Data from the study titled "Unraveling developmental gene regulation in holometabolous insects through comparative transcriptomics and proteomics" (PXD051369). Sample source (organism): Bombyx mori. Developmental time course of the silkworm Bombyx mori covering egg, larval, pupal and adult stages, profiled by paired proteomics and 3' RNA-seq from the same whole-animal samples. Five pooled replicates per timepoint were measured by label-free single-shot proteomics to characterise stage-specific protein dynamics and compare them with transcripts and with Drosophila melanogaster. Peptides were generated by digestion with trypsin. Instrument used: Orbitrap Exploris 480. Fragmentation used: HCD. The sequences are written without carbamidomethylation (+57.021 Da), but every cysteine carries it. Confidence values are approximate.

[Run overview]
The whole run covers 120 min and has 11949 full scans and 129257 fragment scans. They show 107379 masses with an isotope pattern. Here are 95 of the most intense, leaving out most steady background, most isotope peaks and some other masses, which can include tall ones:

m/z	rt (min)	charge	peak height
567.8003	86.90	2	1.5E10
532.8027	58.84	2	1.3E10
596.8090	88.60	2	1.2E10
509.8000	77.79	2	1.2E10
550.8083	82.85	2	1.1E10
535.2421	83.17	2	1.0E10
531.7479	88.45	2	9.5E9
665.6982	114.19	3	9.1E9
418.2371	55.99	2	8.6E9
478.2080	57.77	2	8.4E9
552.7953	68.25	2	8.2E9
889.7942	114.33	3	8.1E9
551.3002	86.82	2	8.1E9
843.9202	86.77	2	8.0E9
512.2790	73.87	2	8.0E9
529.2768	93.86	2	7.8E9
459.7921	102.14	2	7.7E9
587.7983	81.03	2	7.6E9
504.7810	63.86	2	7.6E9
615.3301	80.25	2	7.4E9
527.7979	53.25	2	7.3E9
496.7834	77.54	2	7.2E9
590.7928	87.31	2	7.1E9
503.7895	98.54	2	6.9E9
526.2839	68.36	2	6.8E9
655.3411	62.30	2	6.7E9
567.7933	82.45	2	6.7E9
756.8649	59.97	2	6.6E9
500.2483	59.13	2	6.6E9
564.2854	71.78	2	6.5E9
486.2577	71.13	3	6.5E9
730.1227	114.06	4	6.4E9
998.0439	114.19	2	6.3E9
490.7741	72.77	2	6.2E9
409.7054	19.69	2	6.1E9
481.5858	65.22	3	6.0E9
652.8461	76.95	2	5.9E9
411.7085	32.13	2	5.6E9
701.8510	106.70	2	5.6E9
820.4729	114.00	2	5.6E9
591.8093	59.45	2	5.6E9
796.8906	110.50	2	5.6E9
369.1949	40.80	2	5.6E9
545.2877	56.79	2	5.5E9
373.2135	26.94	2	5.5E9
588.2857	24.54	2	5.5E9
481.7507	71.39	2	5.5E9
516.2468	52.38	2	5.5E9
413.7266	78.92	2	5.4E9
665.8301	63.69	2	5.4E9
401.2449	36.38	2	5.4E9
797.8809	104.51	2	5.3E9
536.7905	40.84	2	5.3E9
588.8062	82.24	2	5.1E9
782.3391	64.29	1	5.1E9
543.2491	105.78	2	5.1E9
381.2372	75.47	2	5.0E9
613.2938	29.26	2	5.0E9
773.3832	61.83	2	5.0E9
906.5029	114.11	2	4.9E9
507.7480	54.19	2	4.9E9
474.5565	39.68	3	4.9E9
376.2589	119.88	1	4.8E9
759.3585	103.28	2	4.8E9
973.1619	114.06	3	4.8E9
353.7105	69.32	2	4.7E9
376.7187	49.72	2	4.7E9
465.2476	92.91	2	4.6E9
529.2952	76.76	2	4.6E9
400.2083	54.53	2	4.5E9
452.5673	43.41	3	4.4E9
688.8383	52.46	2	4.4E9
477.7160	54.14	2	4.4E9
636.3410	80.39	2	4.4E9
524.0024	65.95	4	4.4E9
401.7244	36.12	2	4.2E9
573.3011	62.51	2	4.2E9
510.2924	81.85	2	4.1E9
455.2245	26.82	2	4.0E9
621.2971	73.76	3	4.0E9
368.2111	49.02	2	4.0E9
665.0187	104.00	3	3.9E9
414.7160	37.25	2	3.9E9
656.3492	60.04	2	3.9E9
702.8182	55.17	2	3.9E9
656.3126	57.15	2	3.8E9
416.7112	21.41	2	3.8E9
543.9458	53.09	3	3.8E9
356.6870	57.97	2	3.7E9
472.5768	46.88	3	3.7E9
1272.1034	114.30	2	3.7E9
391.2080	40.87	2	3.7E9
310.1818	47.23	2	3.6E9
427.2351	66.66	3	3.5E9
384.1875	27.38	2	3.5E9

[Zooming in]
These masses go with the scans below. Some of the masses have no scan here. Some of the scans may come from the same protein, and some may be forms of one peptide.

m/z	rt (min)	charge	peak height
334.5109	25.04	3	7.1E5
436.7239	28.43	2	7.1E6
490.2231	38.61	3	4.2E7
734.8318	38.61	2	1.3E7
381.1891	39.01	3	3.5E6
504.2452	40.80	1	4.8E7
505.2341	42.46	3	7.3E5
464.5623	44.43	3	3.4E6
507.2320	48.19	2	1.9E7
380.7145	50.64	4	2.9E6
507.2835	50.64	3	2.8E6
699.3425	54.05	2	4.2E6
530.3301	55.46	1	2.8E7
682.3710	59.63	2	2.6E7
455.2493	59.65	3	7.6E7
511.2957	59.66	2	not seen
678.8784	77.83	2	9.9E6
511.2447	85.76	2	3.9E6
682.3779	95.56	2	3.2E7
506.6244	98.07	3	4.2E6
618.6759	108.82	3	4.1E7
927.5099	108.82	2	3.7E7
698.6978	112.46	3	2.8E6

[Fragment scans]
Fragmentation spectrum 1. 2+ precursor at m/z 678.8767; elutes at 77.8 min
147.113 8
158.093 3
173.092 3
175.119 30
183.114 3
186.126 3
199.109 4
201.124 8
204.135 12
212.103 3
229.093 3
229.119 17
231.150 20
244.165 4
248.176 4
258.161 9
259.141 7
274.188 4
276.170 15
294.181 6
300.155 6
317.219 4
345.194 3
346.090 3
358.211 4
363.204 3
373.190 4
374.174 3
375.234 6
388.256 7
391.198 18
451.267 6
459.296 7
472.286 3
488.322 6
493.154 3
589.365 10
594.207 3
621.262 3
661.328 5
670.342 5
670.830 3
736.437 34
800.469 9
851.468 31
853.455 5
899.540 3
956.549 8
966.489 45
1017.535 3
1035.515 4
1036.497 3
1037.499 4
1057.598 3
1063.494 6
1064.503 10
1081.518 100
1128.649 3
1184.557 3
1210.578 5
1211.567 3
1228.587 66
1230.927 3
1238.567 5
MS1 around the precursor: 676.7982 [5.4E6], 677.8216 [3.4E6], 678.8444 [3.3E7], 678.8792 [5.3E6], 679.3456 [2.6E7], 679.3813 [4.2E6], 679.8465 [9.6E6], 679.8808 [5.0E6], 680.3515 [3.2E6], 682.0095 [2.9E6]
Peptide candidates:
#1 LDATGVNNIAALGK [99%]
Peak labels: 147.113 is y(1); 201.124 is a(2); 204.135 is y(2); 229.119 is b(2); 300.155 is b(3); 317.219 is y(3); 388.256 is y(4); 459.296 is y(5); 800.469 is y(8); 899.540 is y(9); 956.549 is y(10); 1057.598 is y(11); 1128.649 is y(12)

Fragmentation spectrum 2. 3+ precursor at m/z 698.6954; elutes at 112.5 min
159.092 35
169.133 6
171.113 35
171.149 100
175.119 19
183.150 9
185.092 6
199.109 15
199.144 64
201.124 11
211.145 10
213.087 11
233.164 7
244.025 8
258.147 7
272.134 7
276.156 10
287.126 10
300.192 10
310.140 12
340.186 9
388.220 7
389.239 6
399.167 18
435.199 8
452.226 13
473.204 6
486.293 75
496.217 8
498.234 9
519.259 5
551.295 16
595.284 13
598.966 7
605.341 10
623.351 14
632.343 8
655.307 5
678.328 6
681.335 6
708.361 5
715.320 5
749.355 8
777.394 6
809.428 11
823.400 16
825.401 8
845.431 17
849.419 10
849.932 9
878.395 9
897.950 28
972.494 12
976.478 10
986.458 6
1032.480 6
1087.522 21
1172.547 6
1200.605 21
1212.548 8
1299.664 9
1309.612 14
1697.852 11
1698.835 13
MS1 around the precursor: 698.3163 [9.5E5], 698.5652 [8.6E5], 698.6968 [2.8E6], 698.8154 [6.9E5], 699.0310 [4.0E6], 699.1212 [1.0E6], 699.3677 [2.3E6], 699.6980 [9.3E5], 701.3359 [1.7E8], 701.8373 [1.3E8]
Peptide candidates:
#1 VVTPPDWVLDYWHPLEK [99%]
Peak labels: 159.092 is imm. W; 171.113 is int. TP-CO; 171.149 is a(2); 183.150 is int. PL-CO; 185.092 is int. PD-CO; 199.109 is int. TP; 199.144 is b(2); 201.124 is int. VT; 211.145 is int. PL; 213.087 is int. PD; 258.147 is y(2)-H2O; 276.156 is y(2); 300.192 is b(3); 310.140 is int. PPD; 340.186 is int. PLE; 389.239 is y(3); 399.167 is int. PDW; 486.293 is y(4); 496.217 is int. PPDW; 498.234 is int. PDWV; 595.284 is int. PPDWV; 598.966 is y(14)+++; 605.341 is y(5)-H2O; 623.351 is y(5); 777.394 is b(7)-H2O; 809.428 is y(6); 849.419 is y(13)++; 897.950 is y(14)++; 972.494 is y(7); 1087.522 is y(8); 1200.605 is y(9); 1299.664 is y(10)

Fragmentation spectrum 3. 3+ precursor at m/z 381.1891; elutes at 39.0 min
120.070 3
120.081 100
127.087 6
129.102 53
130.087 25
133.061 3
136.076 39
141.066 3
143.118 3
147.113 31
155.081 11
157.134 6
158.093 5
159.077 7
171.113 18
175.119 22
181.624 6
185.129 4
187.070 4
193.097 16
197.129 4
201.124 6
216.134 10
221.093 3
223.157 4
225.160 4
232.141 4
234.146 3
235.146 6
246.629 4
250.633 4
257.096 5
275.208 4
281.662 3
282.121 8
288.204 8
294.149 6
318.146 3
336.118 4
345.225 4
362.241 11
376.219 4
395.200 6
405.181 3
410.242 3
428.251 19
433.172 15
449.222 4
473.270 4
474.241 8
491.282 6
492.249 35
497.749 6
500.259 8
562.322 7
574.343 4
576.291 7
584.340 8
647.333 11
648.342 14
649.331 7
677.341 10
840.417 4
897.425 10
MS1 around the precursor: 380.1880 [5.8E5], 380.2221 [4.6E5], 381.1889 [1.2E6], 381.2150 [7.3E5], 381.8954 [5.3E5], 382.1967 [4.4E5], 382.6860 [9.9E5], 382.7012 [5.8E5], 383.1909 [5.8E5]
Peptide candidates:
#1 FPGYDAESKK [99%]
Peak labels: 120.081 is imm. F; 129.102 is y(1)-H2O; 130.087 is y(1)-NH3; 136.076 is imm. Y; 147.113 is y(1); 181.624 is y(3)++; 275.208 is y(2); 281.662 is y(5)++; 318.146 is int. PGY; 336.118 is int. GYD; 362.241 is y(3); 433.172 is int. PGYD; 449.222 is y(8)++; 473.270 is y(4)-H2O; 491.282 is y(4); 497.749 is y(9)++; 562.322 is y(5); 677.341 is y(6); 840.417 is y(7); 897.425 is y(8)

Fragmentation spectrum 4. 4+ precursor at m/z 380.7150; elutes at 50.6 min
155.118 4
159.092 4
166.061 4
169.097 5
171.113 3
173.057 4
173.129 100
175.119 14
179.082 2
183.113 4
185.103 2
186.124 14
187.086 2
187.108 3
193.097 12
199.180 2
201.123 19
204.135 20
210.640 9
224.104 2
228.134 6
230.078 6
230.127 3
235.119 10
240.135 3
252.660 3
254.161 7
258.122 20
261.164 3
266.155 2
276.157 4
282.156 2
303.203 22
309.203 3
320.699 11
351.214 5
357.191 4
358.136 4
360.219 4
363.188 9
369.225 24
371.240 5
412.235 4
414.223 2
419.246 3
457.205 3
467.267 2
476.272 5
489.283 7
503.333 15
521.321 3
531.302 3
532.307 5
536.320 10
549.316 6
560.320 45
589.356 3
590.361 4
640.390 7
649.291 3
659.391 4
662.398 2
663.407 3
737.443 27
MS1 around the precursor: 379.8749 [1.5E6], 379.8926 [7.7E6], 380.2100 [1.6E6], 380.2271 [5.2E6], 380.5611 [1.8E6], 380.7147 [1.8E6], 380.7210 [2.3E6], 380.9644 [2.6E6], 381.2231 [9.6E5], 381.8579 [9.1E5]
Peptide candidates:
#1 GAVDGGLNVPHSIKR [90%]
Peak labels: 175.119 is y(1); 228.134 is b(3); 230.078 is int. DGG; 320.699 is y(5)++; 360.219 is y(6)-H2O++; 369.225 is y(6)++; 457.205 is b(6); 467.267 is y(8)-NH3++; 503.333 is y(4); 640.390 is y(5); 737.443 is y(6)
Probably mixed in: TVAWVGK (2+, m/z 380.72): 201.123 is b(2); 204.135 is y(2); 303.203 is y(3); 489.283 is y(4); 560.320 is y(5); 659.391 is y(6)

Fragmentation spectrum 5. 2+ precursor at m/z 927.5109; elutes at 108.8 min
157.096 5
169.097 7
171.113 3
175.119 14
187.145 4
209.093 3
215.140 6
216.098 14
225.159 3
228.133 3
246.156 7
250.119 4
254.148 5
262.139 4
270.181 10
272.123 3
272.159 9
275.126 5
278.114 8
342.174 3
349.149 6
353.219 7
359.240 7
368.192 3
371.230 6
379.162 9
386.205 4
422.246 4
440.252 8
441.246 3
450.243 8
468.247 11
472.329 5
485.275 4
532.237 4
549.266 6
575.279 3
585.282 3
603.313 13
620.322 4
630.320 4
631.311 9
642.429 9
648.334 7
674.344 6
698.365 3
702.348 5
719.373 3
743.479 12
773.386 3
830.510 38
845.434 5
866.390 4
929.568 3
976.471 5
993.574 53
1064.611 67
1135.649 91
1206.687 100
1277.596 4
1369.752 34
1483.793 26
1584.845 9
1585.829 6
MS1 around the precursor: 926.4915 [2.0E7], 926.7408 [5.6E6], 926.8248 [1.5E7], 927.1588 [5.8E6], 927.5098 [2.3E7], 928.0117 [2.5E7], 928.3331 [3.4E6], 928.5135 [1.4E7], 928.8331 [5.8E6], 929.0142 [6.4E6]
Peptide candidates:
#1 VGLTNYAAAYSTGLLLAR [99%]
Peak labels: 157.096 is b(2); 171.113 is int. GL; 175.119 is y(1); 187.145 is int. LT-CO; 215.140 is int. LT; 216.098 is int. TN; 246.156 is y(2); 250.119 is int. NY-CO; 254.148 is int. GLT-H2O; 270.181 is b(3); 272.159 is int. GLT; 278.114 is int. NY; 349.149 is int. NYA; 353.219 is b(4)-H2O; 359.240 is y(3); 371.230 is b(4); 379.162 is int. TNY; 386.205 is int. GLTN; 468.247 is b(5)-NH3; 472.329 is y(4); 485.275 is b(5); 630.320 is b(6)-H2O; 631.311 is b(6)-NH3; 642.429 is y(6); 648.334 is b(6); 702.348 is b(7)-NH3; 719.373 is b(7); 743.479 is y(7); 773.386 is b(8)-NH3; 830.510 is y(8); 993.574 is y(9); 1064.611 is y(10); 1135.649 is y(11); 1206.687 is y(12); 1369.752 is y(13); 1483.793 is y(14); 1584.845 is y(15)

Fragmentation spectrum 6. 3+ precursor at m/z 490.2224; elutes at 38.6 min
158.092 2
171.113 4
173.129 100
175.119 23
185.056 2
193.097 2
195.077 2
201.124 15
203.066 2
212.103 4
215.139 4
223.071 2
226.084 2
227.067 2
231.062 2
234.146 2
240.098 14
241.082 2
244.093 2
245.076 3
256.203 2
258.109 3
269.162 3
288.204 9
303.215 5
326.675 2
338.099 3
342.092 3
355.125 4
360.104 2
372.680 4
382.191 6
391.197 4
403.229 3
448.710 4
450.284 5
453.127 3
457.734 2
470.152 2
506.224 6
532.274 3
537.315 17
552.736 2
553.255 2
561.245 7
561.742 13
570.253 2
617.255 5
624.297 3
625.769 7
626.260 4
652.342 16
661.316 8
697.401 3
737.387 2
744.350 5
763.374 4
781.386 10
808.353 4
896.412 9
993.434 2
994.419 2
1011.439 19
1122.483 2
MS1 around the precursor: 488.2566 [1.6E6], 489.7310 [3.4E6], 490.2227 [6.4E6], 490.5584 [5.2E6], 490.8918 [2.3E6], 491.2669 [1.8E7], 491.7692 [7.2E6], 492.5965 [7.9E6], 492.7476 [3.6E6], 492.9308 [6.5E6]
Peptide candidates:
#1 SLEQDDEDSFKR [99%]
Peak labels: 158.092 is y(1)-NH3; 173.129 is a(2); 175.119 is y(1); 185.056 is int. DS-H2O; 201.124 is b(2); 203.066 is int. DS; 227.067 is int. DE-H2O; 231.062 is int. DD; 240.098 is int. EQ-H2O; 244.093 is int. QD; 245.076 is int. DE; 258.109 is int. EQ; 269.162 is y(4)++; 303.215 is y(2); 326.675 is y(5)++; 342.092 is int. DDE-H2O; 360.104 is int. DDE; 382.191 is y(6)-H2O++; 391.197 is y(6)++; 448.710 is y(7)++; 450.284 is y(3); 506.224 is y(8)++; 537.315 is y(4); 561.245 is y(9)-H2O++; 561.742 is y(9)-NH3++; 570.253 is y(9)++; 625.769 is y(10)-H2O++; 626.260 is y(10)-NH3++; 652.342 is y(5); 763.374 is y(6)-H2O; 781.386 is y(6); 896.412 is y(7); 993.434 is y(8)-H2O; 994.419 is y(8)-NH3; 1011.439 is y(8)
Probably mixed in: GLM(+15.99)EEVER (2+, m/z 489.73): 171.113 is b(2); 403.229 is y(3); 532.274 is y(4); 661.316 is y(5); 808.353 is y(6)

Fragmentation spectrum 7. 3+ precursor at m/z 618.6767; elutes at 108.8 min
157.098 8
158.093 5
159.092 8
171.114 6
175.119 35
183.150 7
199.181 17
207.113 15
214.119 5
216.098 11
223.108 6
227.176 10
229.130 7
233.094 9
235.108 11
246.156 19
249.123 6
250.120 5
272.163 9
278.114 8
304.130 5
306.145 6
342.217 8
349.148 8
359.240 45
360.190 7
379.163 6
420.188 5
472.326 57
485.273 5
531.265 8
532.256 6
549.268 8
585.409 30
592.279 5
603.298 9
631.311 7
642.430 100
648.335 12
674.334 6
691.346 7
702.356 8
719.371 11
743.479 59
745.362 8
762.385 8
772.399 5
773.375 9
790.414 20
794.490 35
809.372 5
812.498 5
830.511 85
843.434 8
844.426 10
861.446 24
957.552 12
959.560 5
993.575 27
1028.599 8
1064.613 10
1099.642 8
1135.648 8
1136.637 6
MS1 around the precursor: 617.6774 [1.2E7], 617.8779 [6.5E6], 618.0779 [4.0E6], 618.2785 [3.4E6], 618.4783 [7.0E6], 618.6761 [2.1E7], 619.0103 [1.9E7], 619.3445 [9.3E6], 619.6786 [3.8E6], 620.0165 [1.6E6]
Same neutral mass as scan 5, in a different charge state and at about the same time. Shared peaks include that scan's y(3), y(4), y(6), y(7), y(8), y(9), y(10) and y(11).
Peptide candidates:
#1 VGLTNYAAAYSTGLLLAR [99%]
Peak labels: 157.098 is b(2); 158.093 is y(1)-NH3; 171.114 is int. GL; 175.119 is y(1); 199.181 is int. LL-CO; 207.113 is int. YA-CO; 214.119 is int. AAA; 216.098 is int. TN; 227.176 is int. LL; 229.130 is y(2)-NH3; 235.108 is int. YA; 246.156 is y(2); 250.120 is int. NY-CO; 272.163 is int. GLT; 278.114 is int. NY; 306.145 is int. YAA; 342.217 is y(3)-NH3; 359.240 is y(3); 379.163 is int. TNY; 420.188 is int. NYAA; 472.326 is y(4); 485.273 is b(5); 585.409 is y(5); 631.311 is b(6)-NH3; 642.430 is y(6); 648.335 is b(6); 719.371 is b(7); 743.479 is y(7); 772.399 is b(8)-H2O; 790.414 is b(8); 812.498 is y(8)-H2O; 830.511 is y(8); 843.434 is b(9)-H2O; 844.426 is b(9)-NH3; 861.446 is b(9); 993.575 is y(9); 1064.613 is y(10); 1135.648 is y(11)

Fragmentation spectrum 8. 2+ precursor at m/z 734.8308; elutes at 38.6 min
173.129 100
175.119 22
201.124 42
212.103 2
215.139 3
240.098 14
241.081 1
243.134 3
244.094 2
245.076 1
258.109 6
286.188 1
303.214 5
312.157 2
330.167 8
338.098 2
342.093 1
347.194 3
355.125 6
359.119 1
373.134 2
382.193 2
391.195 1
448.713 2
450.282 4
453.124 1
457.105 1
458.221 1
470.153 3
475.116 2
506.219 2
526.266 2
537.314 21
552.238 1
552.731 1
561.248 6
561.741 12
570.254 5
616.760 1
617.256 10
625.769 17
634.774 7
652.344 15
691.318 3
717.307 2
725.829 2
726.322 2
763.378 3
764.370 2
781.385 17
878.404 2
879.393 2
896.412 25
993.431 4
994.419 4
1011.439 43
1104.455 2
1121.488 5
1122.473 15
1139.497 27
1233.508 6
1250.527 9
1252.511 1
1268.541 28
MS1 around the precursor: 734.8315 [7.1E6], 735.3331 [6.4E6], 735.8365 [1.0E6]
Same neutral mass as scan 6, in a different charge state and at about the same time. The peaks in common include that scan's y(5), y(6), y(6)++, y(7), y(7)++, y(8), y(8)++ and y(9)++.
Peptide candidates:
#1 SLEQDDEDSFKR [99%]
Peak labels: 173.129 is a(2); 175.119 is y(1); 201.124 is b(2); 215.139 is int. LE-CO; 240.098 is int. EQ-H2O; 243.134 is int. LE; 244.094 is int. QD; 245.076 is int. DE; 258.109 is int. EQ; 286.188 is y(2)-NH3; 303.214 is y(2); 312.157 is b(3)-H2O; 330.167 is b(3); 355.125 is int. EQD-H2O; 359.119 is int. QDD; 373.134 is int. EQD; 382.193 is y(6)-H2O++; 391.195 is y(6)++; 448.713 is y(7)++; 450.282 is y(3); 458.221 is b(4); 506.219 is y(8)++; 537.314 is y(4); 561.248 is y(9)-H2O++; 561.741 is y(9)-NH3++; 570.254 is y(9)++; 625.769 is y(10)-H2O++; 634.774 is y(10)++; 652.344 is y(5); 691.318 is y(11)++; 725.829 is p-H2O++; 726.322 is p-NH3++; 763.378 is y(6)-H2O; 781.385 is y(6); 878.404 is y(7)-H2O; 879.393 is y(7)-NH3; 896.412 is y(7); 993.431 is y(8)-H2O; 994.419 is y(8)-NH3; 1011.439 is y(8); 1121.488 is y(9)-H2O; 1122.473 is y(9)-NH3; 1139.497 is y(9); 1250.527 is y(10)-H2O; 1268.541 is y(10)

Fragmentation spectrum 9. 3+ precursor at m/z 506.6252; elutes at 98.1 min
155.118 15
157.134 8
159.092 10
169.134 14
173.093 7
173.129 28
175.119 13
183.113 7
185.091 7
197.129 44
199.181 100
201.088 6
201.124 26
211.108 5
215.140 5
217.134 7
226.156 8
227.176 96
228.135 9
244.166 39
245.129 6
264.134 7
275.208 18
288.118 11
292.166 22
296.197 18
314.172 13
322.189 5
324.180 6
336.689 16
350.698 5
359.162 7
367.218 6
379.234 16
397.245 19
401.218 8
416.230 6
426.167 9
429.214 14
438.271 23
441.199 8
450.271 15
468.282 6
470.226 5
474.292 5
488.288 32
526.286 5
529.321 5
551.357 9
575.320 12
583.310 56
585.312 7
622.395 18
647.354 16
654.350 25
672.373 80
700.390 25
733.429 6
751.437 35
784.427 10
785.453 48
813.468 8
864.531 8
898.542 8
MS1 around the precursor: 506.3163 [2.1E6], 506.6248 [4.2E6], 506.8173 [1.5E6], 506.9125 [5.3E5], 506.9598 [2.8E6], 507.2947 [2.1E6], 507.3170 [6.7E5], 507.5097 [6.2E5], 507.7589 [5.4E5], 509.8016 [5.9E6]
Peptide candidates:
#1 (+26.02)-LGVTADAIEAIYKK [90%]
Peak labels: 169.134 is a(2); 197.129 is b(2); 275.208 is y(2); 288.118 is int. TAD; 296.197 is b(3); 314.172 is int. AIE; 367.218 is y(6)-H2O++; 379.234 is b(4)-H2O; 397.245 is b(4); 438.271 is y(3); 450.271 is b(5)-H2O; 468.282 is b(5); 551.357 is y(4); 583.310 is b(6); 622.395 is y(5); 654.350 is b(7); 733.429 is y(6)-H2O; 751.437 is y(6)

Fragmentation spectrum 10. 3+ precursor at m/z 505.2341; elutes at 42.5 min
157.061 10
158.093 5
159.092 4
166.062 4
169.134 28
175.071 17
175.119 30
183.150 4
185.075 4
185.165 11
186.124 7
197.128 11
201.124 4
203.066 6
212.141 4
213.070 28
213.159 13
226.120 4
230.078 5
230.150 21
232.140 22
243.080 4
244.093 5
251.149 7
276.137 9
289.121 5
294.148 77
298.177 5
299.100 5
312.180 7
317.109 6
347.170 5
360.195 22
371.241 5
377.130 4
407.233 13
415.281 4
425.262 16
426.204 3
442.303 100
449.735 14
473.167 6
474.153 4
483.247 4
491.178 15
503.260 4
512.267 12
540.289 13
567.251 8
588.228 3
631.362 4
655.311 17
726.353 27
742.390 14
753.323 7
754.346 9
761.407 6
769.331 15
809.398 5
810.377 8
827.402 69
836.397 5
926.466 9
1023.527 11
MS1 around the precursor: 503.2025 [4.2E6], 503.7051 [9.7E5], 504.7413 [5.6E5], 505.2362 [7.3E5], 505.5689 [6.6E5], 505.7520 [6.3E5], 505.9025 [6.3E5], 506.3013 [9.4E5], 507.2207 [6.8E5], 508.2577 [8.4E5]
Peptide candidates:
#1 SSSDNPVTADDLHR [99%]
Peak labels: 157.061 is b(2)-H2O; 158.093 is y(1)-NH3; 175.071 is b(2); 175.119 is y(1); 244.093 is b(3)-H2O; 298.177 is int. PVT; 299.100 is int. SDN-H2O; 312.180 is y(2); 317.109 is int. SDN; 377.130 is b(4); 425.262 is y(3); 473.167 is b(5)-H2O; 474.153 is b(5)-NH3; 491.178 is b(5); 503.260 is y(9)-H2O++; 512.267 is y(9)++; 540.289 is y(4); 588.228 is b(6); 655.311 is y(5); 726.353 is y(6); 809.398 is y(7)-H2O; 810.377 is y(7)-NH3; 827.402 is y(7); 926.466 is y(8); 1023.527 is y(9)

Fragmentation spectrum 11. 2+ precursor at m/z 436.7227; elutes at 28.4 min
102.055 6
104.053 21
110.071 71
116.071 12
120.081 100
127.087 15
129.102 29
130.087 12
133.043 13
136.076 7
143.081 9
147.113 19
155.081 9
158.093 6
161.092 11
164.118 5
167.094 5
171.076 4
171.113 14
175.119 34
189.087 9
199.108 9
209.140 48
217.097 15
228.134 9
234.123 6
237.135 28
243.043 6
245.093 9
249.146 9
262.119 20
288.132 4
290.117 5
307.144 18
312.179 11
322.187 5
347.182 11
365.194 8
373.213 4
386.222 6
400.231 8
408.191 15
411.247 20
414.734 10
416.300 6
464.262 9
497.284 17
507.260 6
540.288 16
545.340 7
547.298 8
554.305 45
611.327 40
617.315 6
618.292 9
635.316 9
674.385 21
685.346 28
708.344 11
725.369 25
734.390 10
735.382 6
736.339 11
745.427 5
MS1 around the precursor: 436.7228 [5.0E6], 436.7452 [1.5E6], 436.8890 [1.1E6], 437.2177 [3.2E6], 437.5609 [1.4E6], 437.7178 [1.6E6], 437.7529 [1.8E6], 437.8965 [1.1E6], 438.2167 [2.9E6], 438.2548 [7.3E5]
Peptide candidates:
#1 FNAEVHR [99%]
Peak labels: 102.055 is imm. E; 110.071 is imm. H; 120.081 is imm. F; 158.093 is y(1)-NH3; 175.119 is y(1); 234.123 is a(2); 245.093 is b(2)-NH3; 262.119 is b(2); 312.179 is y(2); 411.247 is y(3); 540.288 is y(4); 611.327 is y(5); 708.344 is y(6)-NH3; 725.369 is y(6)

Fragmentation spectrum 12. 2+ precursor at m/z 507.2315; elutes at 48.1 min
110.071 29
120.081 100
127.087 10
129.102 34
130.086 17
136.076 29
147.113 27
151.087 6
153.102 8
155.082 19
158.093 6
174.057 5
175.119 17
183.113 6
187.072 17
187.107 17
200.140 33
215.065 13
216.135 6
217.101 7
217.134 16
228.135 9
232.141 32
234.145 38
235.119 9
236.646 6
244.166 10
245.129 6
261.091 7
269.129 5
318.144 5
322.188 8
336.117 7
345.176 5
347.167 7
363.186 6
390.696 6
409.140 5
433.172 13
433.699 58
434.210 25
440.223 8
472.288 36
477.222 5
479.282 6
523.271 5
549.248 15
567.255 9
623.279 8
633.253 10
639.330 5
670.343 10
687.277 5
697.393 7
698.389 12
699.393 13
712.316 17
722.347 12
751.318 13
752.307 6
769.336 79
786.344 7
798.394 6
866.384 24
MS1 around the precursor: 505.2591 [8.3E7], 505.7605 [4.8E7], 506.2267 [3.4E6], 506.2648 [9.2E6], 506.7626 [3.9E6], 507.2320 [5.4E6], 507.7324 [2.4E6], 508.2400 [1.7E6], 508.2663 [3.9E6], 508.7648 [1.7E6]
Relative to scan 3, this peptide measures about 128.10 Da lighter. Recurring here: that scan's y(1). Moved by the same mass: that scan's y(3) to 234.145 (y(2) here), y(4) to 363.186 (y(3) here), y(6) to 549.248 (y(5) here), y(7) to 712.316 (y(6) here), y(8) to 769.336 (y(7) here).
Peptide candidates:
#1 FPGYDAESK [99%]
Peak labels: 120.081 is imm. F; 127.087 is int. PG-CO; 129.102 is y(1)-H2O; 130.086 is y(1)-NH3; 136.076 is imm. Y; 147.113 is y(1); 155.082 is int. PG; 187.072 is int. DA; 216.135 is y(2)-H2O; 217.134 is a(2); 234.145 is y(2); 245.129 is b(2); 318.144 is int. PGY; 336.117 is int. GYD; 345.176 is y(3)-H2O; 363.186 is y(3); 433.172 is int. PGYD; 433.699 is y(8)++; 549.248 is y(5); 633.253 is int. PGYDAE; 712.316 is y(6); 752.307 is y(7)-NH3; 769.336 is y(7); 866.384 is y(8)

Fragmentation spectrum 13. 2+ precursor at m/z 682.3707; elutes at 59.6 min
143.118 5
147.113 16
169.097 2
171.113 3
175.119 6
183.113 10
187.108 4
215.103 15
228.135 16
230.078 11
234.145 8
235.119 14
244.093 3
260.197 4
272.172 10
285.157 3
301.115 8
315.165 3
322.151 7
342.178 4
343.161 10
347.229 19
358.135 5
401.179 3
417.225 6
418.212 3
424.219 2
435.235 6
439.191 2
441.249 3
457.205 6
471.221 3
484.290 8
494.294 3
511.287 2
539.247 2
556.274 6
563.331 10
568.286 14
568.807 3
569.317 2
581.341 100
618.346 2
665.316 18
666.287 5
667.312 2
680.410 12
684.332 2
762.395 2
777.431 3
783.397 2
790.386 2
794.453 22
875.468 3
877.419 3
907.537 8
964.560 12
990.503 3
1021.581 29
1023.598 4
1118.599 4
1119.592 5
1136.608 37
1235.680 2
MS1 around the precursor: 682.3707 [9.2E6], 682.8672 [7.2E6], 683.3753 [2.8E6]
Relative to scan 4, the neutral mass is about 156.10 Da lighter. The peaks in common include that scan's b(3) and b(6). Moved by the same mass: scan 4's y(4) to 347.229 (y(3) here), y(5) to 484.290 (y(4) here), y(6) to 581.341 (y(5) here).
Peptide candidates:
#1 GAVDGGLNVPHSIK [99%]
Peak labels: 143.118 is int. AV-CO; 147.113 is y(1); 171.113 is int. AV; 187.108 is int. VD-CO; 215.103 is int. VD; 228.135 is b(3); 230.078 is int. DGG; 235.119 is int. PH; 260.197 is y(2); 285.157 is int. GLN; 315.165 is a(4); 322.151 is int. PHS; 342.178 is int. GGLN; 343.161 is b(4); 347.229 is y(3); 435.235 is int. PHSI; 439.191 is b(6)-H2O; 457.205 is b(6); 484.290 is y(4); 563.331 is y(5)-H2O; 568.807 is y(11)++; 581.341 is y(5); 618.346 is y(12)++; 667.312 is b(8)-NH3; 680.410 is y(6); 684.332 is b(8); 777.431 is y(7)-NH3; 783.397 is b(9); 794.453 is y(7); 907.537 is y(8); 964.560 is y(9); 1021.581 is y(10); 1118.599 is y(11)-H2O; 1136.608 is y(11); 1235.680 is y(12)

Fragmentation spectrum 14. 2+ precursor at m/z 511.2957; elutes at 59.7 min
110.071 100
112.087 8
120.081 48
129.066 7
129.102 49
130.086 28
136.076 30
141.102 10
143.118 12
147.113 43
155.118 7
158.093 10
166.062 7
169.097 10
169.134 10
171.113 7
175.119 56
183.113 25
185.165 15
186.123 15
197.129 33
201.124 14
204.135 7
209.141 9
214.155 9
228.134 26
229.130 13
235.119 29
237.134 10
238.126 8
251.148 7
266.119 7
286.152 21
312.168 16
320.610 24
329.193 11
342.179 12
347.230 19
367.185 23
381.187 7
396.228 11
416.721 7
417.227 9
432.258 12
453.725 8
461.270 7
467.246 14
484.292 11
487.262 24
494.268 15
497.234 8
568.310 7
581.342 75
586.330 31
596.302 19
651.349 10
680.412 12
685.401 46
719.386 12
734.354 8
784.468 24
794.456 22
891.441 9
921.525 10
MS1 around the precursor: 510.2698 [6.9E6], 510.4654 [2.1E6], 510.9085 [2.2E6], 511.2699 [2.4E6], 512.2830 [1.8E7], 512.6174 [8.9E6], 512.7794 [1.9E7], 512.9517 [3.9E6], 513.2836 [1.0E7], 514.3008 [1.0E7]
Compared with scan 13, the neutral mass is about 342.15 Da lighter. Recurring here: scan 13's y(1), y(3), y(4), y(5), y(6) and y(7). Moved by the same mass: scan 13's b(8) to 342.179 (b(4) here).
Peptide candidates:
#1 GGLNVPHSIK [99%]
Peak labels: 110.071 is imm. H; 129.102 is y(1)-H2O; 130.086 is y(1)-NH3; 147.113 is y(1); 228.134 is b(3); 342.179 is b(4); 347.230 is y(3); 484.292 is y(4); 581.342 is y(5); 680.412 is y(6); 794.456 is y(7)

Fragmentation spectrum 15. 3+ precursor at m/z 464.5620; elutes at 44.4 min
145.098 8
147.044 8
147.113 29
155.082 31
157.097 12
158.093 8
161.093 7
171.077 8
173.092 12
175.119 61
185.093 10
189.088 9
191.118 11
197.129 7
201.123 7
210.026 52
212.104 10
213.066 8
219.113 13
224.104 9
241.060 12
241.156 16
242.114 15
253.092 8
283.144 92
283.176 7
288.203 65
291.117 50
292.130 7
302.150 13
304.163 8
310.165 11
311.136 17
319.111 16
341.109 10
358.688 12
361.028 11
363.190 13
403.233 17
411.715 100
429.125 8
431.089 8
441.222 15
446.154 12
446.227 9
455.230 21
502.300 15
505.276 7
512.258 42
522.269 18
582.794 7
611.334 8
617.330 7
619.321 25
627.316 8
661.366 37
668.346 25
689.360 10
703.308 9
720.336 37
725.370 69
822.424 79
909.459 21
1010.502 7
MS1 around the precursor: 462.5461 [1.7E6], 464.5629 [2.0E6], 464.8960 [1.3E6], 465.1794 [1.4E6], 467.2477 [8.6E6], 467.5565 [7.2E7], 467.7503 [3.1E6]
Peptide candidates:
#1 YFATSPGGVAHER [99%]
Peak labels: 145.098 is int. AT-CO; 155.082 is int. PG; 157.097 is int. GV; 158.093 is y(1)-NH3; 161.093 is int. TS-CO; 171.077 is int. TS-H2O; 173.092 is int. AT; 175.119 is y(1); 185.093 is int. SP; 189.088 is int. TS; 191.118 is int. FA-CO; 212.104 is int. PGG; 219.113 is int. FA; 224.104 is int. SPG-H2O; 242.114 is int. SPG; 283.144 is a(2); 304.163 is y(2); 311.136 is b(2); 363.190 is y(7)++; 411.715 is y(8)++; 441.222 is y(3); 446.227 is y(9)-H2O++; 455.230 is y(9)++; 512.258 is y(4); 611.334 is y(5); 668.346 is y(6); 725.370 is y(7); 822.424 is y(8); 909.459 is y(9); 1010.502 is y(10)

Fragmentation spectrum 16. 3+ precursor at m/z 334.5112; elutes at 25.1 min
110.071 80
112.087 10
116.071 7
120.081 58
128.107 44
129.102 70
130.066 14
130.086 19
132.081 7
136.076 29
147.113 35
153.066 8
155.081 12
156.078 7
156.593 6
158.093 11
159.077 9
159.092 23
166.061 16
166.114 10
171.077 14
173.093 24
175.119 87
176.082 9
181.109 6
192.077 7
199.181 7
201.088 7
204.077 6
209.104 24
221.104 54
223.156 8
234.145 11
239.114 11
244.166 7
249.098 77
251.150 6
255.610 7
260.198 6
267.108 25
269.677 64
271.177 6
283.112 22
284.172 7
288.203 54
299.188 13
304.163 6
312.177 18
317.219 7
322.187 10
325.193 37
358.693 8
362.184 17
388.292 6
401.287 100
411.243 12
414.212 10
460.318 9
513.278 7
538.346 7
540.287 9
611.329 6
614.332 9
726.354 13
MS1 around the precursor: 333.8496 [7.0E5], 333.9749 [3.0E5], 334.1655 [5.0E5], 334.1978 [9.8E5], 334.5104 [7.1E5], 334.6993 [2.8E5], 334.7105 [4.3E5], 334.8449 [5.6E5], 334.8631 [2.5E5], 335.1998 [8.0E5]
Compared with scan 11, the neutral mass is about 129.08 Da heavier. Recurring here: that scan's y(1), y(2), y(3), y(4) and y(5).
Peptide candidates:
#1 KFN(+0.98)AEVHR [99%]
Peak labels: 110.071 is imm. H; 112.087 is imm. R-NH3; 120.081 is imm. F; 156.593 is y(2)++; 158.093 is y(1)-NH3; 175.119 is y(1); 312.177 is y(2); 411.243 is y(3); 414.212 is b(7)++; 540.287 is y(4); 611.329 is y(5); 726.354 is y(6)

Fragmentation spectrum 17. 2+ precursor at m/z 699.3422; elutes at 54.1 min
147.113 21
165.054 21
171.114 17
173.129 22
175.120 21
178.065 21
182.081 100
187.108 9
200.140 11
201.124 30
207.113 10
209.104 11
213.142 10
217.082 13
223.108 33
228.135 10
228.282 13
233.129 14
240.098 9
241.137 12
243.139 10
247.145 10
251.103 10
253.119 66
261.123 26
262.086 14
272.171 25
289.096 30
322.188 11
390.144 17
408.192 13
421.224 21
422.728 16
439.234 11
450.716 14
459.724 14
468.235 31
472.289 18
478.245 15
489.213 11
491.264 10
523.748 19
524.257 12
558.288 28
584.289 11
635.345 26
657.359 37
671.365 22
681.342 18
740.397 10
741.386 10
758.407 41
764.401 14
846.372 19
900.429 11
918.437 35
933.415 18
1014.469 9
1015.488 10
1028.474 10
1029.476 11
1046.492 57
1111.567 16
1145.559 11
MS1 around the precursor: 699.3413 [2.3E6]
Peptide candidates:
#1 LSNKDVTCQVAY [99%]
Peak labels: 171.114 is int. VA; 173.129 is a(2); 182.081 is y(1); 200.140 is int. QV-CO; 201.124 is b(2); 228.135 is int. QV; 253.119 is y(2); 262.086 is int. TC; 289.096 is int. CQ; 390.144 is int. TCQ; 450.716 is b(8)-H2O++; 459.724 is b(8)++; 489.213 is int. VTCQ; 523.748 is b(9)++; 558.288 is b(5); 657.359 is b(6); 740.397 is b(7)-H2O; 741.386 is b(7)-NH3; 758.407 is b(7); 900.429 is b(8)-H2O; 918.437 is b(8); 1029.476 is b(9)-NH3; 1046.492 is b(9); 1145.559 is b(10)

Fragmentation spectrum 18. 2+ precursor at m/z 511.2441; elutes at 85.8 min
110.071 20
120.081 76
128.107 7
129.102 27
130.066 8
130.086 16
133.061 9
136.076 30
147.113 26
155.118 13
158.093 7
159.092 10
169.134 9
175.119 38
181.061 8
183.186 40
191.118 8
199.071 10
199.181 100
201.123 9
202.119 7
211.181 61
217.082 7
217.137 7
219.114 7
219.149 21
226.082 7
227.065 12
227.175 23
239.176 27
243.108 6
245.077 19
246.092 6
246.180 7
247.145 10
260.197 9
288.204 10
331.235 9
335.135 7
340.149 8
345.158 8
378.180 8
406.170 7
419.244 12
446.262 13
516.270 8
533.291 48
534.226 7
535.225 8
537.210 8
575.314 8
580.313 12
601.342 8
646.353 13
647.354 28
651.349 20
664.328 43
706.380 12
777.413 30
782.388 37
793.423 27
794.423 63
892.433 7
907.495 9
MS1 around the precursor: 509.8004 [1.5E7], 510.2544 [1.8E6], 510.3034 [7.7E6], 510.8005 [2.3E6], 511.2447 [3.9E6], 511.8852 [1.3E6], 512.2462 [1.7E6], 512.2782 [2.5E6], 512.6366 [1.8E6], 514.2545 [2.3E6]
Peptide candidates:
#1 EDLMNMIR [99%]
Peak labels: 158.093 is y(1)-NH3; 175.119 is y(1); 217.082 is a(2); 227.065 is b(2)-H2O; 245.077 is b(2); 288.204 is y(2); 340.149 is b(3)-H2O; 419.244 is y(3); 533.291 is y(4); 664.328 is y(5); 777.413 is y(6); 892.433 is y(7)

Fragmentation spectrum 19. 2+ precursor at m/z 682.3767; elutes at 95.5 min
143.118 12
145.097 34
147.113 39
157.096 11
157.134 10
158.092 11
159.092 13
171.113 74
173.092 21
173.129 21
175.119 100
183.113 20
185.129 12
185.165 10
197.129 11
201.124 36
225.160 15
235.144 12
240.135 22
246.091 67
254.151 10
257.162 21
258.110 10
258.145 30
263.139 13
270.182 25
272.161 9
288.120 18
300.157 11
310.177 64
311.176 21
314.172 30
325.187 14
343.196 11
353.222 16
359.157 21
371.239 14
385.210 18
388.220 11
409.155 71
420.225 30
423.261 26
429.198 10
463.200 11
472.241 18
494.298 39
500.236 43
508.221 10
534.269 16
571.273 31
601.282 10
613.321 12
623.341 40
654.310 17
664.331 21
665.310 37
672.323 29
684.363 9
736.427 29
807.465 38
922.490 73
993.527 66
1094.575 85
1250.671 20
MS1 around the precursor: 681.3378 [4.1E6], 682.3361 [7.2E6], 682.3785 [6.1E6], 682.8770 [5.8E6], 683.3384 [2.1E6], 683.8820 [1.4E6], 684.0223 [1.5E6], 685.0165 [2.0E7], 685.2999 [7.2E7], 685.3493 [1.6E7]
Peptide candidates:
#1 LGVTADAIEAIYK [99%]
Peak labels: 143.118 is a(2); 147.113 is y(1); 171.113 is b(2); 240.135 is int. GVT-H2O; 254.151 is int. VTA-H2O; 258.110 is int. ADA; 258.145 is int. GVT; 270.182 is b(3); 272.161 is int. VTA; 288.120 is int. TAD; 300.157 is int. DAI; 310.177 is y(2); 314.172 is int. AIE; 353.222 is b(4)-H2O; 359.157 is int. TADA; 385.210 is int. AIEA; 423.261 is y(3); 429.198 is int. DAIE; 494.298 is y(4); 623.341 is y(5); 736.427 is y(6); 807.465 is y(7); 922.490 is y(8); 993.527 is y(9); 1094.575 is y(10); 1250.671 is y(12)

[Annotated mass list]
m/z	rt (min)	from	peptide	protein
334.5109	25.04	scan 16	KFN(+0.98)AEVHR	RpL5
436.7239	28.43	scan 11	FNAEVHR	RpL5
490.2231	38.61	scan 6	SLEQDDEDSFKR	RpL5
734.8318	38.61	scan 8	SLEQDDEDSFKR	RpL5
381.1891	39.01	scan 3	FPGYDAESKK	RpL5
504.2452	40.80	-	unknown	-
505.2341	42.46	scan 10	SSSDNPVTADDLHR	Mini-chromosome maintenance complex-binding protein (A0A8R2GB24)
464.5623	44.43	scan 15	YFATSPGGVAHER	NADH dehydrogenase [ubiquinone] 1 beta subcomplex subunit 9 (A0A8R2AIN8)
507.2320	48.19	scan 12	FPGYDAESK	RpL5
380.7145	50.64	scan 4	GAVDGGLNVPHSIKR	RpL5
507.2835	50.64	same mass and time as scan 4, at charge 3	GAVDGGLNVPHSIKR	RpL5
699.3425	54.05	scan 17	LSNKDVTCQVAY	RpL5
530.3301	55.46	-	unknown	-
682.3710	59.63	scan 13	GAVDGGLNVPHSIK	RpL5
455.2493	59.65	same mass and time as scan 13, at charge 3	GAVDGGLNVPHSIK	RpL5
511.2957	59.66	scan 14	GGLNVPHSIK	RpL5
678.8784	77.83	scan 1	LDATGVNNIAALGK	Mini-chromosome maintenance complex-binding protein (A0A8R2GB24)
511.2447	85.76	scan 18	EDLMNMIR	Mini-chromosome maintenance complex-binding protein (A0A8R2GB24)
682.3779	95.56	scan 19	LGVTADAIEAIYK	RpL5
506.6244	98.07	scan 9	(+26.02)-LGVTADAIEAIYKK	RpL5
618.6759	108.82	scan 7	VGLTNYAAAYSTGLLLAR	RpL5
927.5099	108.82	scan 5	VGLTNYAAAYSTGLLLAR	RpL5
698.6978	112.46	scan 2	VVTPPDWVLDYWHPLEK	NADH dehydrogenase [ubiquinone] 1 beta subcomplex subunit 9 (A0A8R2AIN8)

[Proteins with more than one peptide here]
- Scans 1, 10 and 18: 3 peptides of Mini-chromosome maintenance complex-binding protein (100286771, A0A8R2GB24). These scans cover residues 431-444, 509-516 and 547-560 of its 604 residues.
- Scans 2 and 15: 2 peptides of NADH dehydrogenase [ubiquinone] 1 beta subcomplex subunit 9 (101739528, A0A8R2AIN8). These scans cover residues 80-109 of its 144 residues.
- Scans 3, 4, 5, 6, 7, 8, 9, 11, 12, 13, 14, 16, 17 and 19: 12 peptides of Large ribosomal subunit protein uL18 (RpL5, O76190). These scans cover residues 55-66, 90-107, 165-196, 210-221 and 229-242 of its 299 residues.